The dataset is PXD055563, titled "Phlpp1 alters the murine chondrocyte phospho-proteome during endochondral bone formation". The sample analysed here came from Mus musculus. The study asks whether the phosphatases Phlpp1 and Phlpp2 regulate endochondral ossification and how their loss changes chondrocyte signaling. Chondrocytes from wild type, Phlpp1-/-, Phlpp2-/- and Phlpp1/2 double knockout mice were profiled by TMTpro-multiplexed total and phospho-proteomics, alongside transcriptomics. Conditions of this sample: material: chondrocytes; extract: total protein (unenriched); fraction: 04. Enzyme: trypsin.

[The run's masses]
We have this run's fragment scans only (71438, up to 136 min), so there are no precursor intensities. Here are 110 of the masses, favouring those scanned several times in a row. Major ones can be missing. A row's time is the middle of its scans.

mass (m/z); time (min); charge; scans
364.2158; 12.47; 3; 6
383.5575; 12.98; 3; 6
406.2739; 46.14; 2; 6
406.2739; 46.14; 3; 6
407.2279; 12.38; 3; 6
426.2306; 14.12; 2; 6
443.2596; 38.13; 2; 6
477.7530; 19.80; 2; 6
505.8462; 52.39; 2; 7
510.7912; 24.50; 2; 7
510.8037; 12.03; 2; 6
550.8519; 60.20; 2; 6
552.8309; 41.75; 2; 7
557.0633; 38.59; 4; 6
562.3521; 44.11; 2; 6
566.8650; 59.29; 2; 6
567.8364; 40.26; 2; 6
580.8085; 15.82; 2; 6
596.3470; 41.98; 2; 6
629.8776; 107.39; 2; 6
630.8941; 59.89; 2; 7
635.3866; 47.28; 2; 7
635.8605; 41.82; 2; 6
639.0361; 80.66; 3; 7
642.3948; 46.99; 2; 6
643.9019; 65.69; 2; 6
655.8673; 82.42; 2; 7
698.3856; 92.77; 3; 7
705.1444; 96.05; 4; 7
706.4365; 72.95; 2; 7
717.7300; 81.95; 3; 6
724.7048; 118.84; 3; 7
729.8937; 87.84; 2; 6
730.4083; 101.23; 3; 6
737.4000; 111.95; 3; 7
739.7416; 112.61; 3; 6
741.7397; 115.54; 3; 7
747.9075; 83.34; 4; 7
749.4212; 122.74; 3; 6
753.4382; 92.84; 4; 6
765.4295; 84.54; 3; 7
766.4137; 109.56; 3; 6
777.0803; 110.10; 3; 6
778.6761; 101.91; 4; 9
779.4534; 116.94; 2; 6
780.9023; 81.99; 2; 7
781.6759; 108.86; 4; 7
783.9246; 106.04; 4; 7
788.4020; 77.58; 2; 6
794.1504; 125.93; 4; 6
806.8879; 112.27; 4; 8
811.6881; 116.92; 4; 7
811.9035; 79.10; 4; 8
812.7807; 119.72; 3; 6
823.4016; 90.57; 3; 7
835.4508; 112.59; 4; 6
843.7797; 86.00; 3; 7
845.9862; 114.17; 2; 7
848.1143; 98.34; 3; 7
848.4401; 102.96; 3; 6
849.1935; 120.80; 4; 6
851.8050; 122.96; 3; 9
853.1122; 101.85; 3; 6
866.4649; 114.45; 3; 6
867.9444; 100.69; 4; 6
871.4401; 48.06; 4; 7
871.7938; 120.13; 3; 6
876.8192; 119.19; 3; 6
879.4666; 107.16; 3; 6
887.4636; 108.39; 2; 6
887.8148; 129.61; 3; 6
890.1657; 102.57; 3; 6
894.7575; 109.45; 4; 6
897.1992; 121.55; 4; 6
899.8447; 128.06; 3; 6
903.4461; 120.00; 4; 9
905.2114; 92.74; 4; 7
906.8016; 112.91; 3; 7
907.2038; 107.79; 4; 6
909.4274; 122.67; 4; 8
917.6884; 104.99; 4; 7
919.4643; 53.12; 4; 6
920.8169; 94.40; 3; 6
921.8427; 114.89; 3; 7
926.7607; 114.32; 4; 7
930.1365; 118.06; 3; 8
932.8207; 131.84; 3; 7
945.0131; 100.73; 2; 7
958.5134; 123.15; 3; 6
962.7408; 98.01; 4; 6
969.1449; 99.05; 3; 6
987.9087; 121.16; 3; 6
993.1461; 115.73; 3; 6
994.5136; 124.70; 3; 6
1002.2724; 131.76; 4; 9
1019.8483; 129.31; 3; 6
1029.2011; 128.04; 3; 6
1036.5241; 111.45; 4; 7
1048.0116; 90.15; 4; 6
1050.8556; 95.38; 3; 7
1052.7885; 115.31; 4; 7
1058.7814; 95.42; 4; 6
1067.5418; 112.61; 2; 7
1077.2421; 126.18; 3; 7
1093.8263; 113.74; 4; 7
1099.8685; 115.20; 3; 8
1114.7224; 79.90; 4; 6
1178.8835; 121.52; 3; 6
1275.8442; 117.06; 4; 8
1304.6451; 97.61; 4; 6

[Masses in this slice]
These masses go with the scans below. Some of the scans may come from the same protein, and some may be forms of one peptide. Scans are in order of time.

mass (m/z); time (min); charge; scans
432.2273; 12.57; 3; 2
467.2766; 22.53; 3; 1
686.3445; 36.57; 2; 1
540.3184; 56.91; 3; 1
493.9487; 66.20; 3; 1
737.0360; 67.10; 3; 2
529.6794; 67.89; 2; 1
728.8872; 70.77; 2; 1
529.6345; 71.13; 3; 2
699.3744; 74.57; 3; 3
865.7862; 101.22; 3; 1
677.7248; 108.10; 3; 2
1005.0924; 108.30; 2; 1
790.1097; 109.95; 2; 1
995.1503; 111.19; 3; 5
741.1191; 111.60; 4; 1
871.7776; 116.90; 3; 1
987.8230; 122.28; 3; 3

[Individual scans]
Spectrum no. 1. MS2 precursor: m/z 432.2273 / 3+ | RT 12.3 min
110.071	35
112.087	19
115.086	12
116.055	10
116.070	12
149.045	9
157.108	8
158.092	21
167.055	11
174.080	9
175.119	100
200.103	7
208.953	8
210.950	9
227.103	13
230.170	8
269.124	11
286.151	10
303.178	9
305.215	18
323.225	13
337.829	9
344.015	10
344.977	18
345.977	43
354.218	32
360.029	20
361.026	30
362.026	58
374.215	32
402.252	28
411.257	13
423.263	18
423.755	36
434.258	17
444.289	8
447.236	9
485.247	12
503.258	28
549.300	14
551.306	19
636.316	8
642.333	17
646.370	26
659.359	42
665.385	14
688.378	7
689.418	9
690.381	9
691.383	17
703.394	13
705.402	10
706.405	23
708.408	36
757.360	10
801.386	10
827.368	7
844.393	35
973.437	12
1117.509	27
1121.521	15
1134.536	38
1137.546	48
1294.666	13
Peak annotations: 112.087 = imm(R-NH3); 157.108 = y1-H2O; 158.092 = y1-NH3; 175.119 = y1; 286.151 = y2-NH3; 303.178 = y2; 305.215 = whole tag; 374.215 = y3; 434.258 = b1; 485.247 = y4-H2O; 503.258 = y4; 636.316 = b3; 642.333 = y5-NH3; 659.359 = y5; 757.360 = y6-NH3; 844.393 = y7-NH3; 1294.666 = precursor
Top candidate: [+304.2071]-ESDREAQR [0.99]
Source protein: SR-related CTD-associated factor 11 (Scaf11, E9PZM7)

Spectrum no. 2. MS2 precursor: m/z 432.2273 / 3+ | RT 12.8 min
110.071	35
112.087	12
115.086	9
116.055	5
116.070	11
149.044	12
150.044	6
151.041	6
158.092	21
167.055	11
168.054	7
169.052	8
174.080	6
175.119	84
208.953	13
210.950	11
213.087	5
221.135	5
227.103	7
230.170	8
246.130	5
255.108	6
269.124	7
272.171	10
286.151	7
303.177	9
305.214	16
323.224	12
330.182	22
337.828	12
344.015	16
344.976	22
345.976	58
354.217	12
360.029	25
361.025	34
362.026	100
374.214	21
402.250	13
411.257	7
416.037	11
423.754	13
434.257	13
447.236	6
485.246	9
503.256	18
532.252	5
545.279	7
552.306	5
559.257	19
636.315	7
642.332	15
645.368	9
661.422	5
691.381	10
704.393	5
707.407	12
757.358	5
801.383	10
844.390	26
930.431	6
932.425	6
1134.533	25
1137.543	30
Same precursor as scan 1. Recurring here: scan 1's b1, b3, y1, y2, y3 and y4.
Peak annotations: 112.087 = imm(R-NH3); 158.092 = y1-NH3; 175.119 = y1; 286.151 = y2-NH3; 303.177 = y2; 305.214 = whole tag; 330.182 = y5++; 374.214 = y3; 434.257 = b1; 485.246 = y4-H2O; 503.256 = y4; 636.315 = b3; 642.332 = y5-NH3; 757.358 = y6-NH3; 844.390 = y7-NH3
Top candidate: [+304.2071]-ESDREAQR [0.99]
Source protein: SR-related CTD-associated factor 11 (Scaf11, E9PZM7)

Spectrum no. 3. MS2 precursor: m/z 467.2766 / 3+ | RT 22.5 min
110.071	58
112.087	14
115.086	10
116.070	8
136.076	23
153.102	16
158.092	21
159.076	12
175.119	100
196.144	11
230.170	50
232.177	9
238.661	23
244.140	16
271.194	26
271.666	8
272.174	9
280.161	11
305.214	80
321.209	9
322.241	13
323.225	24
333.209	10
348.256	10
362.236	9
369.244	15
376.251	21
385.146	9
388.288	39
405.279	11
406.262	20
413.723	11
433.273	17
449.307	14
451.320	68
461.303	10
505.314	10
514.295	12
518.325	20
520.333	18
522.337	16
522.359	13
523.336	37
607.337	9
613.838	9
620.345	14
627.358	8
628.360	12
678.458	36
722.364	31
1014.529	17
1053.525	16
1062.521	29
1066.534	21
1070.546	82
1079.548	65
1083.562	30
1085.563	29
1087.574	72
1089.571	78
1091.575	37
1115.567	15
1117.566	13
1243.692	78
Peak annotations: 112.087 = imm(R-NH3); 158.092 = y1-NH3; 175.119 = y1; 305.214 = whole tag; 406.262 = b1; 607.337 = b3; 678.458 = y3; 722.364 = b4
Top candidate: [+304.2071]-TSNDAK[+304.2071]R [0.85]
Source protein: Protein disulfide-isomerase A4 (Pdia4, P08003)

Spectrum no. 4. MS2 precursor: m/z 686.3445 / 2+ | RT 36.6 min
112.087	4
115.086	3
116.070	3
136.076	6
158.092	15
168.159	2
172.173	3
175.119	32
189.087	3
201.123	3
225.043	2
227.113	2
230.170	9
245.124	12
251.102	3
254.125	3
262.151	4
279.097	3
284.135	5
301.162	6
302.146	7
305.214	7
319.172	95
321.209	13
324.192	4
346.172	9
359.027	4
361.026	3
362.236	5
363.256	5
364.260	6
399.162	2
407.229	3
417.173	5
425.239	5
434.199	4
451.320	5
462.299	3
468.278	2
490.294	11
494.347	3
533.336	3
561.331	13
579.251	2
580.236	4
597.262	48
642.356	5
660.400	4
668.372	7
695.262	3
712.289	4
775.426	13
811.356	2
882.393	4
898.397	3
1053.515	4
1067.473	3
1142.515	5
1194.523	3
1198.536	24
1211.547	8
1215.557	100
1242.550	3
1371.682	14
Peak annotations: 112.087 = imm(R-NH3); 136.076 = imm(Y); 158.092 = y1-NH3; 175.119 = y1; 245.124 = y2-NH3; 251.102 = internal DY-CO; 262.151 = y2; 279.097 = internal DY; 301.162 = y3-H2O; 302.146 = y3-NH3; 305.214 = whole tag; 319.172 = y3; 362.236 = b1; 417.173 = y4-NH3; 434.199 = y4; 462.299 = a2; 490.294 = b2; 533.336 = a3; 561.331 = b3; 579.251 = y5-H2O; 580.236 = y5-NH3; 597.262 = y5; 660.400 = b4; 695.262 = y6-NH3; 712.289 = y6; 775.426 = b5; 811.356 = y7; 882.393 = y8; 1053.515 = b7; 1371.682 = precursor
Top candidate: [+304.2071]-GQAVDYDGSR [0.99]
Source protein: Protein disulfide-isomerase A4 (Pdia4, P08003)

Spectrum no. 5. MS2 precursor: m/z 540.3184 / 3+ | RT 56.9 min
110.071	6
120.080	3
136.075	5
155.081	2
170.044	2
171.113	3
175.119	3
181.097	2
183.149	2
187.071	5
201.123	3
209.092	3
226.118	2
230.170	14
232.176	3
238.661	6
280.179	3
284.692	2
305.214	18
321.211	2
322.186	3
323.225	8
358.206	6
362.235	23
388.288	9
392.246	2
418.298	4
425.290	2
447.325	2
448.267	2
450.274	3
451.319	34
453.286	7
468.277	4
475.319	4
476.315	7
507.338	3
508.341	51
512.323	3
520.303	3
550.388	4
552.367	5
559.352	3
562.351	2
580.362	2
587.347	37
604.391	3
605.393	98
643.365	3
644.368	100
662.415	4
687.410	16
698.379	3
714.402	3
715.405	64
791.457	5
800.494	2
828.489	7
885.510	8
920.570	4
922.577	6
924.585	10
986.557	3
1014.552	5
Peak annotations: 155.081 = internal PG; 171.113 = internal LG; 187.071 = internal GE; 226.118 = internal PQ; 305.214 = whole tag; 362.235 = b1; 451.319 = y1; 508.341 = y2; 559.352 = a3; 587.347 = b3; 605.393 = y3; 644.368 = b4; 687.410 = a5; 698.379 = b5-NH3; 715.405 = b5; 791.457 = y5; 800.494 = a6; 828.489 = b6; 885.510 = b7; 986.557 = a8; 1014.552 = b8
Top candidate: [+304.2071]-GPQGALGEPGK[+304.2071] [0.99]
Source protein: Collagen alpha-2(VI) chain (Col6a2, Q02788)

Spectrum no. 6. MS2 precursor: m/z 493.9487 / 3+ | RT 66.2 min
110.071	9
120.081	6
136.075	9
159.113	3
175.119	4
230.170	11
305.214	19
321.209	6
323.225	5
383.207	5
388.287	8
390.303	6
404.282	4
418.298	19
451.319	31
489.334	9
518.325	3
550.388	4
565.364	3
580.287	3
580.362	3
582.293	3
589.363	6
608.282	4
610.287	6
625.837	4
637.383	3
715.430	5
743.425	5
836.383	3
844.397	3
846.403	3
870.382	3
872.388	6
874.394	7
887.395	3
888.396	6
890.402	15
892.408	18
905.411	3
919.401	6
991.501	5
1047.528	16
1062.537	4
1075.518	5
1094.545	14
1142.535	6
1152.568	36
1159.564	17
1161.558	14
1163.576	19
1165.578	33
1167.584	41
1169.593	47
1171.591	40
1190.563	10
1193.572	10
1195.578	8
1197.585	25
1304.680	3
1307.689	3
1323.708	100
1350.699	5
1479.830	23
Peak annotations: 136.075 = imm(Y); 305.214 = whole tag; 390.303 = a1; 418.298 = b1; 451.319 = y1; 489.334 = b2; 580.362 = y2; 743.425 = y3; 991.501 = y5; 1062.537 = y6; 1479.830 = precursor
Top candidate: [+304.2071]-LAPEYEK[+304.2071] plus a sodium ion in place of a proton (+21.982 Da), site not determined [0.40]
Source protein: Protein disulfide-isomerase A4 (Pdia4, P08003), if the peptide is right

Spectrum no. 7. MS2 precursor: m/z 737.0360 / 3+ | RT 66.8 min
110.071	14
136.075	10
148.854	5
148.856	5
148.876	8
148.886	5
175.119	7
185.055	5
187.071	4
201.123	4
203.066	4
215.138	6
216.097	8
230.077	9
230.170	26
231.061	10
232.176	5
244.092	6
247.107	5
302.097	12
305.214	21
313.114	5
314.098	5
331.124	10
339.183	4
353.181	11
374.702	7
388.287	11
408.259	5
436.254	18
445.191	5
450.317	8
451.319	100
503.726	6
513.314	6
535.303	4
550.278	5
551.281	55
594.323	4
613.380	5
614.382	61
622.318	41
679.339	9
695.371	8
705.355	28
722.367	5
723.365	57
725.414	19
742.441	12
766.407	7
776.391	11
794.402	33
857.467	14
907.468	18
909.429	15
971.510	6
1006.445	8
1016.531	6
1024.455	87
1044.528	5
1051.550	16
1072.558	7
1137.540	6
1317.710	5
Peak annotations: 136.075 = imm(Y); 187.071 = internal DA; 203.066 = internal N[+0.9840]D-CO; 215.138 = internal IT; 216.097 = internal TN; 230.077 = internal ND; 231.061 = internal N[+0.9840]D; 244.092 = internal DQ; 302.097 = internal AN[+0.9840]D; 305.214 = whole tag; 313.114 = internal TND-H2O; 331.124 = internal TND; 408.259 = a1; 436.254 = b1; 445.191 = internal N[+0.9840]DIT; 451.319 = y1; 551.281 = b2; 594.323 = a3; 614.382 = y2; 622.318 = b3; 695.371 = a4; 705.355 = b4-H2O; 723.365 = b4; 725.414 = y3-NH3; 742.441 = y3; 766.407 = a5; 776.391 = b5-H2O; 794.402 = b5; 857.467 = y4; 909.429 = b6; 971.510 = y5; 1006.445 = b7-H2O; 1024.455 = b7; 1072.558 = y6; 1137.540 = b8
Top candidate: [+304.2071]-MDATAN[+0.9840]DITNDQYK[+304.2071] [0.99]
Source protein: Protein disulfide-isomerase A4 (Pdia4, P08003)

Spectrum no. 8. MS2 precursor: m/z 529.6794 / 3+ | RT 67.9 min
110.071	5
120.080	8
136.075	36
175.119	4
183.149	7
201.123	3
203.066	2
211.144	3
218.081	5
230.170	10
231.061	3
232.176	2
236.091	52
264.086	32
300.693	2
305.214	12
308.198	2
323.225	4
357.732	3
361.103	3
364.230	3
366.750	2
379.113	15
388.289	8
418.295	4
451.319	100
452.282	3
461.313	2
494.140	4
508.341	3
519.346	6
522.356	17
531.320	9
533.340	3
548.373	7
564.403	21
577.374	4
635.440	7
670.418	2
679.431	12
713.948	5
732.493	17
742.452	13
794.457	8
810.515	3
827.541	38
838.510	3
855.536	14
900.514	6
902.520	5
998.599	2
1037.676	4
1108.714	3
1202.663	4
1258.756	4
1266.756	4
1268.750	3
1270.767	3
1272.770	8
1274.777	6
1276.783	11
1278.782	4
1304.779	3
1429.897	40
Peak annotations: 305.214 = whole tag; 308.198 = internal PPI; 366.750 = y4++; 451.319 = y1; 461.313 = b1; 522.356 = y2; 531.320 = b2-NH3; 533.340 = b7++; 635.440 = y3; 732.493 = y4; 742.452 = b4; 827.541 = a5; 838.510 = b5-NH3; 855.536 = b5
Top candidate: [+304.2071]-RSPPIPLAK[+304.2071] [0.99]
Source protein: Protein disulfide-isomerase A4 (Pdia4, P08003)

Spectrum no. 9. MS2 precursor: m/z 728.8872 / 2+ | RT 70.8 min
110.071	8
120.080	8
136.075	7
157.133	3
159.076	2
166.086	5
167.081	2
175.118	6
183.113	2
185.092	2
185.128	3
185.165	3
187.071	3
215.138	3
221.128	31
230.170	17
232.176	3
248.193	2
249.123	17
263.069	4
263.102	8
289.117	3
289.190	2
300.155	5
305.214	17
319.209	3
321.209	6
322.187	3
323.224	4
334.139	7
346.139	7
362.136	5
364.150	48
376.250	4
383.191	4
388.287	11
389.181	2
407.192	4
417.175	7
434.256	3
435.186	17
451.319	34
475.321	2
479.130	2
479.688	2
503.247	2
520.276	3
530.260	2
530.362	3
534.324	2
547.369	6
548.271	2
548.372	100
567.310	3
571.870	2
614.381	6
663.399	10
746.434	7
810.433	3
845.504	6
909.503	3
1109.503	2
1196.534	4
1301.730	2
Peak annotations: 120.080 = imm(F); 157.133 = internal AI-CO; 159.076 = internal DA-CO; 185.128 = internal AI; 187.071 = internal DA; 221.128 = a2; 249.123 = b2; 263.069 = internal M[+15.9949]D; 263.102 = internal FD; 300.155 = internal DAI; 305.214 = whole tag; 334.139 = internal FDA; 346.139 = b3-H2O; 362.136 = internal VM[+15.9949]D; 364.150 = b3; 407.192 = a4; 417.175 = b4-H2O; 435.186 = b4; 451.319 = y1; 520.276 = a5; 530.260 = b5-H2O; 530.362 = y2-H2O; 548.271 = b5; 548.372 = y2; 663.399 = y3; 746.434 = y4-CH4SO; 810.433 = y4; 845.504 = y5-CH4SO; 909.503 = y5
Top candidate: TFDAIVM[+15.9949]DPK[+304.2071] [0.99]
Source protein: Protein disulfide-isomerase A4 (Pdia4, P08003)

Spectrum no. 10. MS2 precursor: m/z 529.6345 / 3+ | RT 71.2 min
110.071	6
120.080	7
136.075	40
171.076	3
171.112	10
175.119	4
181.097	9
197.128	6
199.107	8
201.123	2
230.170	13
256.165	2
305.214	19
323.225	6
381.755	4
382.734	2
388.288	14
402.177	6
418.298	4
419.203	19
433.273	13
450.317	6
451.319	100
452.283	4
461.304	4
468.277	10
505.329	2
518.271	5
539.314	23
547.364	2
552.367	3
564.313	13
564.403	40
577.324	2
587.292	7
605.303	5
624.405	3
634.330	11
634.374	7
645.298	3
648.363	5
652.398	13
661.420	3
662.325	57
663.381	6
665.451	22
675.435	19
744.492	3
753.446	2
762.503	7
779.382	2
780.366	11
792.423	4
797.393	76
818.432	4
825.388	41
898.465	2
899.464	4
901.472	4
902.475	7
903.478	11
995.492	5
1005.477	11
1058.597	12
Peak annotations: 120.080 = imm(F); 136.075 = imm(Y); 171.112 = internal PT-CO; 181.097 = internal PT-H2O; 199.107 = internal PT; 305.214 = whole tag; 381.755 = y4++; 402.177 = b3-NH3; 419.203 = b3; 451.319 = y1; 518.271 = b4; 564.403 = y2; 587.292 = b5-H2O; 605.303 = b5; 634.330 = a6; 645.298 = b6-NH3; 662.325 = b6; 665.451 = y3; 744.492 = y4-H2O; 762.503 = y4; 797.393 = a7; 825.388 = b7; 1005.477 = b9-H2O
Top candidate: RFDVSGYPTLK[+304.2071] [0.99]
Source protein: Protein disulfide-isomerase A4 (Pdia4, P08003)

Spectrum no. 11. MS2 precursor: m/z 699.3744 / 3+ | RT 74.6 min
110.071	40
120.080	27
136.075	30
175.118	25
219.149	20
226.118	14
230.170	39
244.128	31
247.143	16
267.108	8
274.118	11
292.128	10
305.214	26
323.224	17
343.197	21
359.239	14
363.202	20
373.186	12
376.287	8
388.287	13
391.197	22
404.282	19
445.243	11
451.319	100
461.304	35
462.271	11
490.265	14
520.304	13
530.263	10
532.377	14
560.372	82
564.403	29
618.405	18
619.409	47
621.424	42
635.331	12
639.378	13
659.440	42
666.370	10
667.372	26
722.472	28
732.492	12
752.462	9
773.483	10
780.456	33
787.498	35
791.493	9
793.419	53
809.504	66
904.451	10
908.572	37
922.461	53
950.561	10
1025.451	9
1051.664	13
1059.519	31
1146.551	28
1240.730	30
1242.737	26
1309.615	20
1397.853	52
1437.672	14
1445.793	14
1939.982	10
Peak annotations: 110.071 = imm(H); 120.080 = imm(F); 136.075 = imm(Y); 175.118 = y1; 305.214 = whole tag; 359.239 = y3; 376.287 = a1; 391.197 = internal VQY; 404.282 = b1; 461.304 = b2; 490.265 = internal VVQY; 530.263 = y9++; 532.377 = a3; 560.372 = b3; 659.440 = b4; 787.498 = b5; 793.419 = y7; 904.451 = y8-H2O; 922.461 = y8; 950.561 = b6; 1059.519 = y9; 1146.551 = y10; 1309.615 = y11; 1437.672 = y12
Top candidate: [+304.2071]-VGVVQYSHEGTFEAIR [0.99]
Source protein: Collagen alpha-2(VI) chain (Col6a2, Q02788)
Another precursor seems to contribute: [+304.2071]-SQFLPAK[+304.2071] (2+, m/z 699.93): 451.319 = y1; 520.304 = b2; 619.409 = y3; 667.372 = b3; 732.492 = y4; 780.456 = b4

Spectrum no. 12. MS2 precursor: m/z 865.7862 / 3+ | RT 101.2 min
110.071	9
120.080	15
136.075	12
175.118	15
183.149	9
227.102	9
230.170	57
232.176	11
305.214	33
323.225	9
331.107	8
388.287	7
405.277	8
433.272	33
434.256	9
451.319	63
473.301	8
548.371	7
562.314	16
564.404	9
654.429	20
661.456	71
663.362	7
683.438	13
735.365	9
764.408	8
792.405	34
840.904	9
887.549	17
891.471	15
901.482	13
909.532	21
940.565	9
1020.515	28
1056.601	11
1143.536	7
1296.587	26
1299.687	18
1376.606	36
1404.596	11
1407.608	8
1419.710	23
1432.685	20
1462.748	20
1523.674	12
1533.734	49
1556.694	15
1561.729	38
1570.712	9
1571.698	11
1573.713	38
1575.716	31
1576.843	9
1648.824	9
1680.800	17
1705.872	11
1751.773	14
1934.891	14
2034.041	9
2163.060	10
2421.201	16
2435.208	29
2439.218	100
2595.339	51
Peak annotations: no ion series assigned
Top candidate: unknown

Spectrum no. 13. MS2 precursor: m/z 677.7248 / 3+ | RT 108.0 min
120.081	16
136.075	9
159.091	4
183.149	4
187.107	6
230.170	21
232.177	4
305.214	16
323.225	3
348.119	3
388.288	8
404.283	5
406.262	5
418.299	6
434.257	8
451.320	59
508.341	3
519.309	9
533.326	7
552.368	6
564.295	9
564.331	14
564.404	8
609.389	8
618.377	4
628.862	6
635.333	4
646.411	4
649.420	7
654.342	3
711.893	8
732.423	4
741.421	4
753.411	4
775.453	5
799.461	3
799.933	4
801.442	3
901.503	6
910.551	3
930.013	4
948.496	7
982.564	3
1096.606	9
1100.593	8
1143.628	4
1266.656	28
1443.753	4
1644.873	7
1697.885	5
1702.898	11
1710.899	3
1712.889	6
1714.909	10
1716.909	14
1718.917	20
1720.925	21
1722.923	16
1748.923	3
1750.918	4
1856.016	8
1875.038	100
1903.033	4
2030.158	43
Peak annotations: 305.214 = whole tag; 406.262 = a1; 434.257 = b1; 451.320 = y1; 508.341 = y2; 533.326 = b2; 609.389 = y3; 628.862 = y9++; 646.411 = b3; 775.453 = b4; 799.461 = y12++; 1143.628 = y8
Top candidate: [+304.2071]-EVLELGQVLDTGK[+304.2071] with a sodium ion in place of a proton (+21.982 Da); the site is not settled [0.90]
Source protein: Protein canopy homolog 4 (Cnpy4, Q8BQ47)

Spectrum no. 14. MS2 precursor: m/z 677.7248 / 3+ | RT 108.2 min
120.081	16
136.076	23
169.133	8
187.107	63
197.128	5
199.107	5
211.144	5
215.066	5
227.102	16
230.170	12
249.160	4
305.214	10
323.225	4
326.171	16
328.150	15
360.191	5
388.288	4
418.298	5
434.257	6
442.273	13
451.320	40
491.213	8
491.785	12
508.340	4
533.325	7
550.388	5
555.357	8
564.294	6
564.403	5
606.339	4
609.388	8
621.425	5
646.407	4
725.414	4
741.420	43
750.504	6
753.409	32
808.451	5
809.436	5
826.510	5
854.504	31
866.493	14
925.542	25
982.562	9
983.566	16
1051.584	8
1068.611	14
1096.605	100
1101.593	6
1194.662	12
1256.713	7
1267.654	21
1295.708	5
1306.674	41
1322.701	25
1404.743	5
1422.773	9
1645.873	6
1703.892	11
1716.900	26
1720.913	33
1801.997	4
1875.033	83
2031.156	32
Peak annotations: 305.214 = whole tag; 434.257 = b1; 451.320 = y1; 508.340 = y2; 533.325 = b2; 609.388 = y3; 646.407 = b3; 1256.713 = y9; 1422.773 = b10; 2031.156 = precursor
Top candidate: [+304.2071]-EVLELGQVLDTGK[+304.2071] with a sodium ion in place of a proton (+21.982 Da) (unlocalised) [0.40]; else [+304.2071]-EVALM[+15.9949]VQERFGK[+304.2071] [0.10]
Different peptides fit this precursor.
Source protein: Protein canopy homolog 4 (Cnpy4, Q8BQ47), if the peptide is right

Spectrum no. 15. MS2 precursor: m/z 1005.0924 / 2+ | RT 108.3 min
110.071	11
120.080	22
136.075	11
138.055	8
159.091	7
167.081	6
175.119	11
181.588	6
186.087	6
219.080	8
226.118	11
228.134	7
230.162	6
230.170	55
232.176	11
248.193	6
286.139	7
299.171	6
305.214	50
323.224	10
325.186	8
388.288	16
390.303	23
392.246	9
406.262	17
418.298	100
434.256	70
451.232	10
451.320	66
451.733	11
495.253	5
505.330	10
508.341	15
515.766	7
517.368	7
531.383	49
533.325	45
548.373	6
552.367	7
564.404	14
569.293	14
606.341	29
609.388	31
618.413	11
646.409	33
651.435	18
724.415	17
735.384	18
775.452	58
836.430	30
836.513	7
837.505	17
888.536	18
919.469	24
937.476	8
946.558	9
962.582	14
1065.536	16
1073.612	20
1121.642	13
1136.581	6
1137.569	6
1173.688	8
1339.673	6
Relative to scan 13, this peptide measures about 21.98 Da lighter. Shared peaks include scan 13's b1, b2, b3, b4, y1, y2 and y3. Moved by the same mass: scan 13's y8 to 1121.642.
Peak annotations: 299.171 = internal LGQ; 305.214 = whole tag; 406.262 = a1; 434.256 = b1; 451.320 = y1; 505.330 = a2; 508.341 = y2; 533.325 = b2; 609.388 = y3; 618.413 = a3; 646.409 = b3; 724.415 = y4; 775.452 = b4; 837.505 = y5; 888.536 = b5; 1073.612 = b7; 1121.642 = y8
Top candidate: [+304.2071]-EVLELGQVLDTGK[+304.2071] [0.99]
Source protein: Protein canopy homolog 4 (Cnpy4, Q8BQ47)
Another precursor seems to contribute: [+304.2071]-SVDETTQAM[+15.9949]AFDGIIFQGQSLK[+304.2071] (3+, m/z 1004.19): 564.404 = y2; 606.341 = b3; 651.435 = y3; 735.384 = b4; 836.430 = b5; 836.513 = y5; 937.476 = b6; 1065.536 = b7; 1136.581 = b8

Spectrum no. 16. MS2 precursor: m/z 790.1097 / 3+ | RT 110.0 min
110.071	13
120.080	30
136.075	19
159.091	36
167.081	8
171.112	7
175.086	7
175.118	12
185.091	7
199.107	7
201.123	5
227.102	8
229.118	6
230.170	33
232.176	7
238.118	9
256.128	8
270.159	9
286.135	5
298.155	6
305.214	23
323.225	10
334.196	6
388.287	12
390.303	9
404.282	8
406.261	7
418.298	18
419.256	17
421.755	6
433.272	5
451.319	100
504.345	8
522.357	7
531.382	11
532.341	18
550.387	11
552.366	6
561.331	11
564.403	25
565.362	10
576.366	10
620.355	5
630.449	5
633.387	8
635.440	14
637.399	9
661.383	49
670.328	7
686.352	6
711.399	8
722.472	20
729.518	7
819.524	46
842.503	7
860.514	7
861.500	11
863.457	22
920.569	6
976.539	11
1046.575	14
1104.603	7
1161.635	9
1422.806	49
Peak annotations: 159.091 = imm(W); 167.081 = internal PS-H2O; 171.112 = internal TP-CO; 185.091 = internal PS; 199.107 = internal TP; 238.118 = internal PSA-H2O; 256.128 = internal PSA; 305.214 = whole tag; 419.256 = b1; 451.319 = y1; 504.345 = a2; 532.341 = b2; 564.403 = y2; 633.387 = a3; 635.440 = y3; 661.383 = b3; 722.472 = y4; 819.524 = y5; 863.457 = b4; 920.569 = y6; 976.539 = b5; 1104.603 = b7
Top candidate: [+304.2071]-NLEW[+15.9949]IAGGTWTPSALK[+304.2071] [0.75]
Source protein: Collagen alpha-2(VI) chain (Col6a2, Q02788), if the peptide is right

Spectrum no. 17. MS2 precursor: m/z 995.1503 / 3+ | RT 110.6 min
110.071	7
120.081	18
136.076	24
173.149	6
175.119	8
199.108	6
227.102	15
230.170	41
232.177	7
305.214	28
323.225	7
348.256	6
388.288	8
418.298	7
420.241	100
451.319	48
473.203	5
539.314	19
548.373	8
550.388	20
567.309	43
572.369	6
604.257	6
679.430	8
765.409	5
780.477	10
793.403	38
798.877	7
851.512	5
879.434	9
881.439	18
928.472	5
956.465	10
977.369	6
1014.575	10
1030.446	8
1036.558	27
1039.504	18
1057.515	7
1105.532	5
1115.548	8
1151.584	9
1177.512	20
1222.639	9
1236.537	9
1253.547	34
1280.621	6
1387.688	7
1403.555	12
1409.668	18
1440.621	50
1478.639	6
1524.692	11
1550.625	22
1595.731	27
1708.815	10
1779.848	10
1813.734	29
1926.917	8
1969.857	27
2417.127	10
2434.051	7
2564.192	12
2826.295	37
Peak annotations: 120.081 = imm(F); 136.076 = imm(Y); 199.108 = internal PE-CO; 227.102 = internal PE; 305.214 = whole tag; 420.241 = b1; 451.319 = y1; 539.314 = a2; 550.388 = y2; 567.309 = b2; 679.430 = y3; 765.409 = a4; 780.477 = y4; 793.403 = b4; 851.512 = y5; 928.472 = a5; 956.465 = b5; 1014.575 = y6; 1039.504 = b6-H2O; 1057.515 = b6; 1151.584 = y7; 1280.621 = y8; 1409.668 = y9; 1524.692 = y10; 1595.731 = y11; 1708.815 = y12; 1779.848 = y13; 1926.917 = y14; 1969.857 = b14; 2417.127 = y18; 2434.051 = b18; 2564.192 = y19
Top candidate: [+304.2071]-DFPEYTFAIADEEDYATEVK[+304.2071] and a sodium ion in place of a proton (+21.982 Da), position not fixed by the fragments [0.90]
Source protein: Protein disulfide-isomerase A4 (Pdia4, P08003)

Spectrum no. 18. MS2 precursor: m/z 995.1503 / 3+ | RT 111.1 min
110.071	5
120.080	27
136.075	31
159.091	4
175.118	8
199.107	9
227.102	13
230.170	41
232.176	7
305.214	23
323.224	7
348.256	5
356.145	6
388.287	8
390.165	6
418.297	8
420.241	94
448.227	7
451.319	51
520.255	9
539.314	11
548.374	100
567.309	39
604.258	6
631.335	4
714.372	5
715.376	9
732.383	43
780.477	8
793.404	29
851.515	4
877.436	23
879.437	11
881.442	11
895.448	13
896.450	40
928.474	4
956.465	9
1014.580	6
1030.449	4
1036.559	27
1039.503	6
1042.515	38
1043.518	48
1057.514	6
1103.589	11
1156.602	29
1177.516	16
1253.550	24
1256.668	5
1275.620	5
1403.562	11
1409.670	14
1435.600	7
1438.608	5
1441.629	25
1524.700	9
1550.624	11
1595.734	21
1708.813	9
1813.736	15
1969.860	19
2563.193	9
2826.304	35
The same precursor as scan 17. A modification may sit on another residue here, which would move the fragments between the two sites. The peaks in common include that scan's y1, y4, y5, y6, y9, y10, y11 and y12.
Peak annotations: 120.080 = imm(F); 136.075 = imm(Y); 305.214 = whole tag; 390.165 = internal PEY; 420.241 = b1; 451.319 = y1; 539.314 = a2; 567.309 = b2; 780.477 = y4; 793.404 = b4; 851.515 = y5; 928.474 = a5; 956.465 = b5; 1014.580 = y6; 1039.503 = b6-H2O; 1057.514 = b6; 1275.620 = b8; 1409.670 = y9; 1524.700 = y10; 1595.734 = y11; 1708.813 = y12; 1969.860 = b14
Top candidate: [+304.2071]-DFPEYTFAIADEEDYATEVK[+304.2071] + a sodium ion in place of a proton (+21.982 Da) (site open) [0.90]
Source protein: Protein disulfide-isomerase A4 (Pdia4, P08003)

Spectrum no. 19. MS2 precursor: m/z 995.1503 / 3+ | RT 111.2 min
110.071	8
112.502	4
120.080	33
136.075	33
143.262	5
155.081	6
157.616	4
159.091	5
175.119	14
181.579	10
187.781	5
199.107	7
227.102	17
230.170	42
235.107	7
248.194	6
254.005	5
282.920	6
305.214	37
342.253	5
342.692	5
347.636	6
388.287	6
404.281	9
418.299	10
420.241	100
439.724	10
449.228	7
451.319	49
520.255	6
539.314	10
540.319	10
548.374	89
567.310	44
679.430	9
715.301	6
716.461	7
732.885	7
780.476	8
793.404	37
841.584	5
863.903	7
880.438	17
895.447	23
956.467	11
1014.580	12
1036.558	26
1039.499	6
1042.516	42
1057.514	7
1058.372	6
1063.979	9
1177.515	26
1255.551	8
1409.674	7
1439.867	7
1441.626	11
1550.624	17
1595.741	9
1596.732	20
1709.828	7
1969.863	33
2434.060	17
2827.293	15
Same precursor as scan 17. A modification may sit on another residue here, which would move the fragments between the two sites. Recurring here: scan 17's b6, b14, b18, y1, y3, y4, y6 and y11.
Peak annotations: 120.080 = imm(F); 136.075 = imm(Y); 199.107 = internal PE-CO; 227.102 = internal PE; 235.107 = internal YA; 305.214 = whole tag; 420.241 = b1; 451.319 = y1; 539.314 = a2; 567.310 = b2; 679.430 = y3; 780.476 = y4; 793.404 = b4; 956.467 = b5; 1014.580 = y6; 1039.499 = b6-H2O; 1057.514 = b6; 1595.741 = y11; 1969.863 = b14; 2434.060 = b18
Top candidate: [+304.2071]-DFPEYTFAIADEEDYATEVK[+304.2071] with a sodium ion in place of a proton (+21.982 Da) (unlocalised) [0.90]
Source protein: Protein disulfide-isomerase A4 (Pdia4, P08003)

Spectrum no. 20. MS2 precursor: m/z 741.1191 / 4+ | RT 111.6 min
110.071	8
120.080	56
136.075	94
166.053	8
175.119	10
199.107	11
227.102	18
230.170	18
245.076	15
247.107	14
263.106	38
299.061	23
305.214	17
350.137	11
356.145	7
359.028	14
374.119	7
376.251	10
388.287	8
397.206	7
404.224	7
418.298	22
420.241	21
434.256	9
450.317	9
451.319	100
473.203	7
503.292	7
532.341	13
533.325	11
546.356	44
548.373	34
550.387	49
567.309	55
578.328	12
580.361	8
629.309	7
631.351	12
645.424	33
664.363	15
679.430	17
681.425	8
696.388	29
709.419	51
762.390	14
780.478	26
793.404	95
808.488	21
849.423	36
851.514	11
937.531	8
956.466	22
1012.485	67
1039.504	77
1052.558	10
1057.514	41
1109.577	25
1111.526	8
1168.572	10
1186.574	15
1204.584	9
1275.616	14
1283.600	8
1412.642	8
Compared with scan 17, this peptide measures about 21.98 Da lighter. The peaks in common include scan 17's b4, b5, b6, y1, y2, y3, y4 and y5.
Peak annotations: 120.080 = imm(F); 136.075 = imm(Y); 199.107 = internal PE-CO; 227.102 = internal PE; 245.076 = internal DE; 305.214 = whole tag; 350.137 = internal DYA; 374.119 = internal DEE; 420.241 = b1; 451.319 = y1; 550.387 = y2; 567.309 = b2; 664.363 = b3; 679.430 = y3; 780.478 = y4; 793.404 = b4; 851.514 = y5; 956.466 = b5; 1039.504 = b6-H2O; 1057.514 = b6; 1186.574 = b7-H2O; 1204.584 = b7; 1275.616 = b8
Top candidate: [+304.2071]-DFPEYTFAIADEEDYATEVK[+304.2071] [0.99]
Source protein: Protein disulfide-isomerase A4 (Pdia4, P08003)
Another precursor seems to contribute: [+304.2071]-LQYVEDGVYSMQVASAR (3+, m/z 740.71): 175.119 = y1; 404.224 = y4; 503.292 = y5; 546.356 = b2; 631.351 = y6; 709.419 = b3; 762.390 = y7; 808.488 = b4; 849.423 = y8; 937.531 = b5; 1012.485 = y9; 1052.558 = b6; 1109.577 = b7; 1168.572 = y11; 1283.600 = y12; 1412.642 = y13

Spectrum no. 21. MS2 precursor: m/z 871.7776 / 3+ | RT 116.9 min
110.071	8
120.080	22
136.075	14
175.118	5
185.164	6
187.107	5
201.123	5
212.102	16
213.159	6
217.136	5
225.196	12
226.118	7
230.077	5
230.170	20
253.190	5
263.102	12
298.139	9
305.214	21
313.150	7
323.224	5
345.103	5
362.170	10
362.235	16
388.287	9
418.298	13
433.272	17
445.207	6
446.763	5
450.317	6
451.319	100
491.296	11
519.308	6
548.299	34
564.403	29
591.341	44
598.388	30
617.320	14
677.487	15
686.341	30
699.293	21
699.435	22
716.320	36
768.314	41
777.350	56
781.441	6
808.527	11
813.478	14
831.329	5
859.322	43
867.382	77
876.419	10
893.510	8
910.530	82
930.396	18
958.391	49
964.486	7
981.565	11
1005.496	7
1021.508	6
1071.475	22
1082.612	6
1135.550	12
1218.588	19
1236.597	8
Peak annotations: 120.080 = imm(F); 185.164 = internal VL-CO; 201.123 = internal VT; 212.102 = internal PN; 213.159 = internal VL; 263.102 = internal FD; 305.214 = whole tag; 313.150 = internal PNT; 362.170 = internal VFD; 362.235 = b1; 433.272 = b2; 446.763 = y5-H2O++; 451.319 = y1; 548.299 = b3; 591.341 = y8++; 598.388 = y2; 699.293 = b4; 699.435 = y3; 813.478 = y4; 831.329 = a5; 859.322 = b5; 893.510 = y5-NH3; 910.530 = y5; 930.396 = a6; 958.391 = b6; 981.565 = y6; 1071.475 = b7; 1082.612 = y7
Top candidate: [+304.2071]-GADC[+47.9847]C[+57.0215]VLVFDVTAPNTFK[+304.2071] [0.90]
Source protein: Ras-related protein Rab-7a (Rab7a, P51150)

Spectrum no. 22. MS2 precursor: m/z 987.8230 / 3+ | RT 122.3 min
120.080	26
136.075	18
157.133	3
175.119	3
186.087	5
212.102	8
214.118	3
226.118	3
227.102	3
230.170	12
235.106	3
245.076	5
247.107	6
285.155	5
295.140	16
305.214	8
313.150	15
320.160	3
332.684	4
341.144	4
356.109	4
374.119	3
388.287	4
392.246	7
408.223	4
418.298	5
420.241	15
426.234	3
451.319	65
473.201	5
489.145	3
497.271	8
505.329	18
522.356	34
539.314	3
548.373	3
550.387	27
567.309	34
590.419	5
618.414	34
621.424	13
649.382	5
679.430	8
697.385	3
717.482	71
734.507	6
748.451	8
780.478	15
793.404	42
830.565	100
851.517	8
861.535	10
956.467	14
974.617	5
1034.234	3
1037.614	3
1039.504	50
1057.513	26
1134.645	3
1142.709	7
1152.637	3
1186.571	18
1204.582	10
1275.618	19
Same neutral mass as scan 20, in a different charge state, but 11 min later. The peaks in common include scan 20's b6, b7, b8, y1, y2, y3, y4 and y5.
Peak annotations: 120.080 = imm(F); 136.075 = imm(Y); 227.102 = internal PE; 235.106 = internal YA; 245.076 = internal DE; 305.214 = whole tag; 320.160 = internal TFA; 356.109 = internal DEE-H2O; 374.119 = internal DEE; 392.246 = a1; 420.241 = b1; 451.319 = y1; 489.145 = internal DEED; 539.314 = a2; 550.387 = y2; 567.309 = b2; 679.430 = y3; 780.478 = y4; 793.404 = b4; 851.517 = y5; 956.467 = b5; 1039.504 = b6-H2O; 1057.513 = b6; 1186.571 = b7-H2O; 1204.582 = b7; 1275.618 = b8
Top candidate: [+304.2071]-DFPEYTFAIADEEDYATEVK[+304.2071] [0.99]
Source protein: Protein disulfide-isomerase A4 (Pdia4, P08003)
Another precursor seems to contribute: [+304.2071]-SLLVIPNTLAVNAAQDSTDLVAK[+304.2071] (3+, m/z 987.91): 505.329 = b2; 522.356 = y2; 618.414 = b3; 621.424 = y3; 717.482 = b4; 734.507 = y4; 830.565 = b5; 1037.614 = y7; 1142.709 = b8; 1152.637 = y8

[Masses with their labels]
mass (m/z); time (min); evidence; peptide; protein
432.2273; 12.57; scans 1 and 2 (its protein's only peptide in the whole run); [+304.2071]-ESDREAQR; Scaf11 (rests on one peptide)
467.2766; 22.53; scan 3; [+304.2071]-TSNDAK[+304.2071]R; Pdia4
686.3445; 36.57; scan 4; [+304.2071]-GQAVDYDGSR; Pdia4
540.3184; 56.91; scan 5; [+304.2071]-GPQGALGEPGK[+304.2071]; Col6a2
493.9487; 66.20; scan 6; [+304.2071]-LAPEYEK[+304.2071], carrying a sodium ion in place of a proton (+21.982 Da) at an undetermined site (only a guess); Pdia4, if the peptide is right
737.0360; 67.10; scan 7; [+304.2071]-MDATAN[+0.9840]DITNDQYK[+304.2071]; Pdia4
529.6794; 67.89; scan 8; [+304.2071]-RSPPIPLAK[+304.2071]; Pdia4
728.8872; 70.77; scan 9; TFDAIVM[+15.9949]DPK[+304.2071]; Pdia4
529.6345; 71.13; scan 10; RFDVSGYPTLK[+304.2071]; Pdia4
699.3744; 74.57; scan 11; [+304.2071]-VGVVQYSHEGTFEAIR; Col6a2
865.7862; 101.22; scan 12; unlabelled; -
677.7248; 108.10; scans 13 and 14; [+304.2071]-EVLELGQVLDTGK[+304.2071] with a sodium ion in place of a proton (+21.982 Da); the site is not settled; Cnpy4
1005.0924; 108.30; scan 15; [+304.2071]-EVLELGQVLDTGK[+304.2071]; Cnpy4
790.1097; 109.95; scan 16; [+304.2071]-NLEW[+15.9949]IAGGTWTPSALK[+304.2071] (uncertain); Col6a2, if the peptide is right
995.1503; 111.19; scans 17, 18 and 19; [+304.2071]-DFPEYTFAIADEEDYATEVK[+304.2071] plus a sodium ion in place of a proton (+21.982 Da), site not determined; Pdia4
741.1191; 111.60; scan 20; [+304.2071]-DFPEYTFAIADEEDYATEVK[+304.2071]; Pdia4
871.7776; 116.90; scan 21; [+304.2071]-GADC[+47.9847]C[+57.0215]VLVFDVTAPNTFK[+304.2071]; Rab7a
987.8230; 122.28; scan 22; [+304.2071]-DFPEYTFAIADEEDYATEVK[+304.2071]; Pdia4

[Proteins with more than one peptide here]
- Scans 3, 4, 7, 8, 9, 10, 17, 18, 19, 20 and 22: 7 peptides of Protein disulfide-isomerase A4 (Pdia4, P08003). These scans cover residues 139-148, 219-227, 239-249, 395-401, 437-456, 527-536 and 576-589 of its 638 residues. Scan 6 may belong here too.
- Scans 5 and 11: 2 peptides of Collagen alpha-2(VI) chain (Col6a2, Q02788). These scans cover residues 490-500 and 675-690 of its 1034 residues. Scan 16 may belong here too.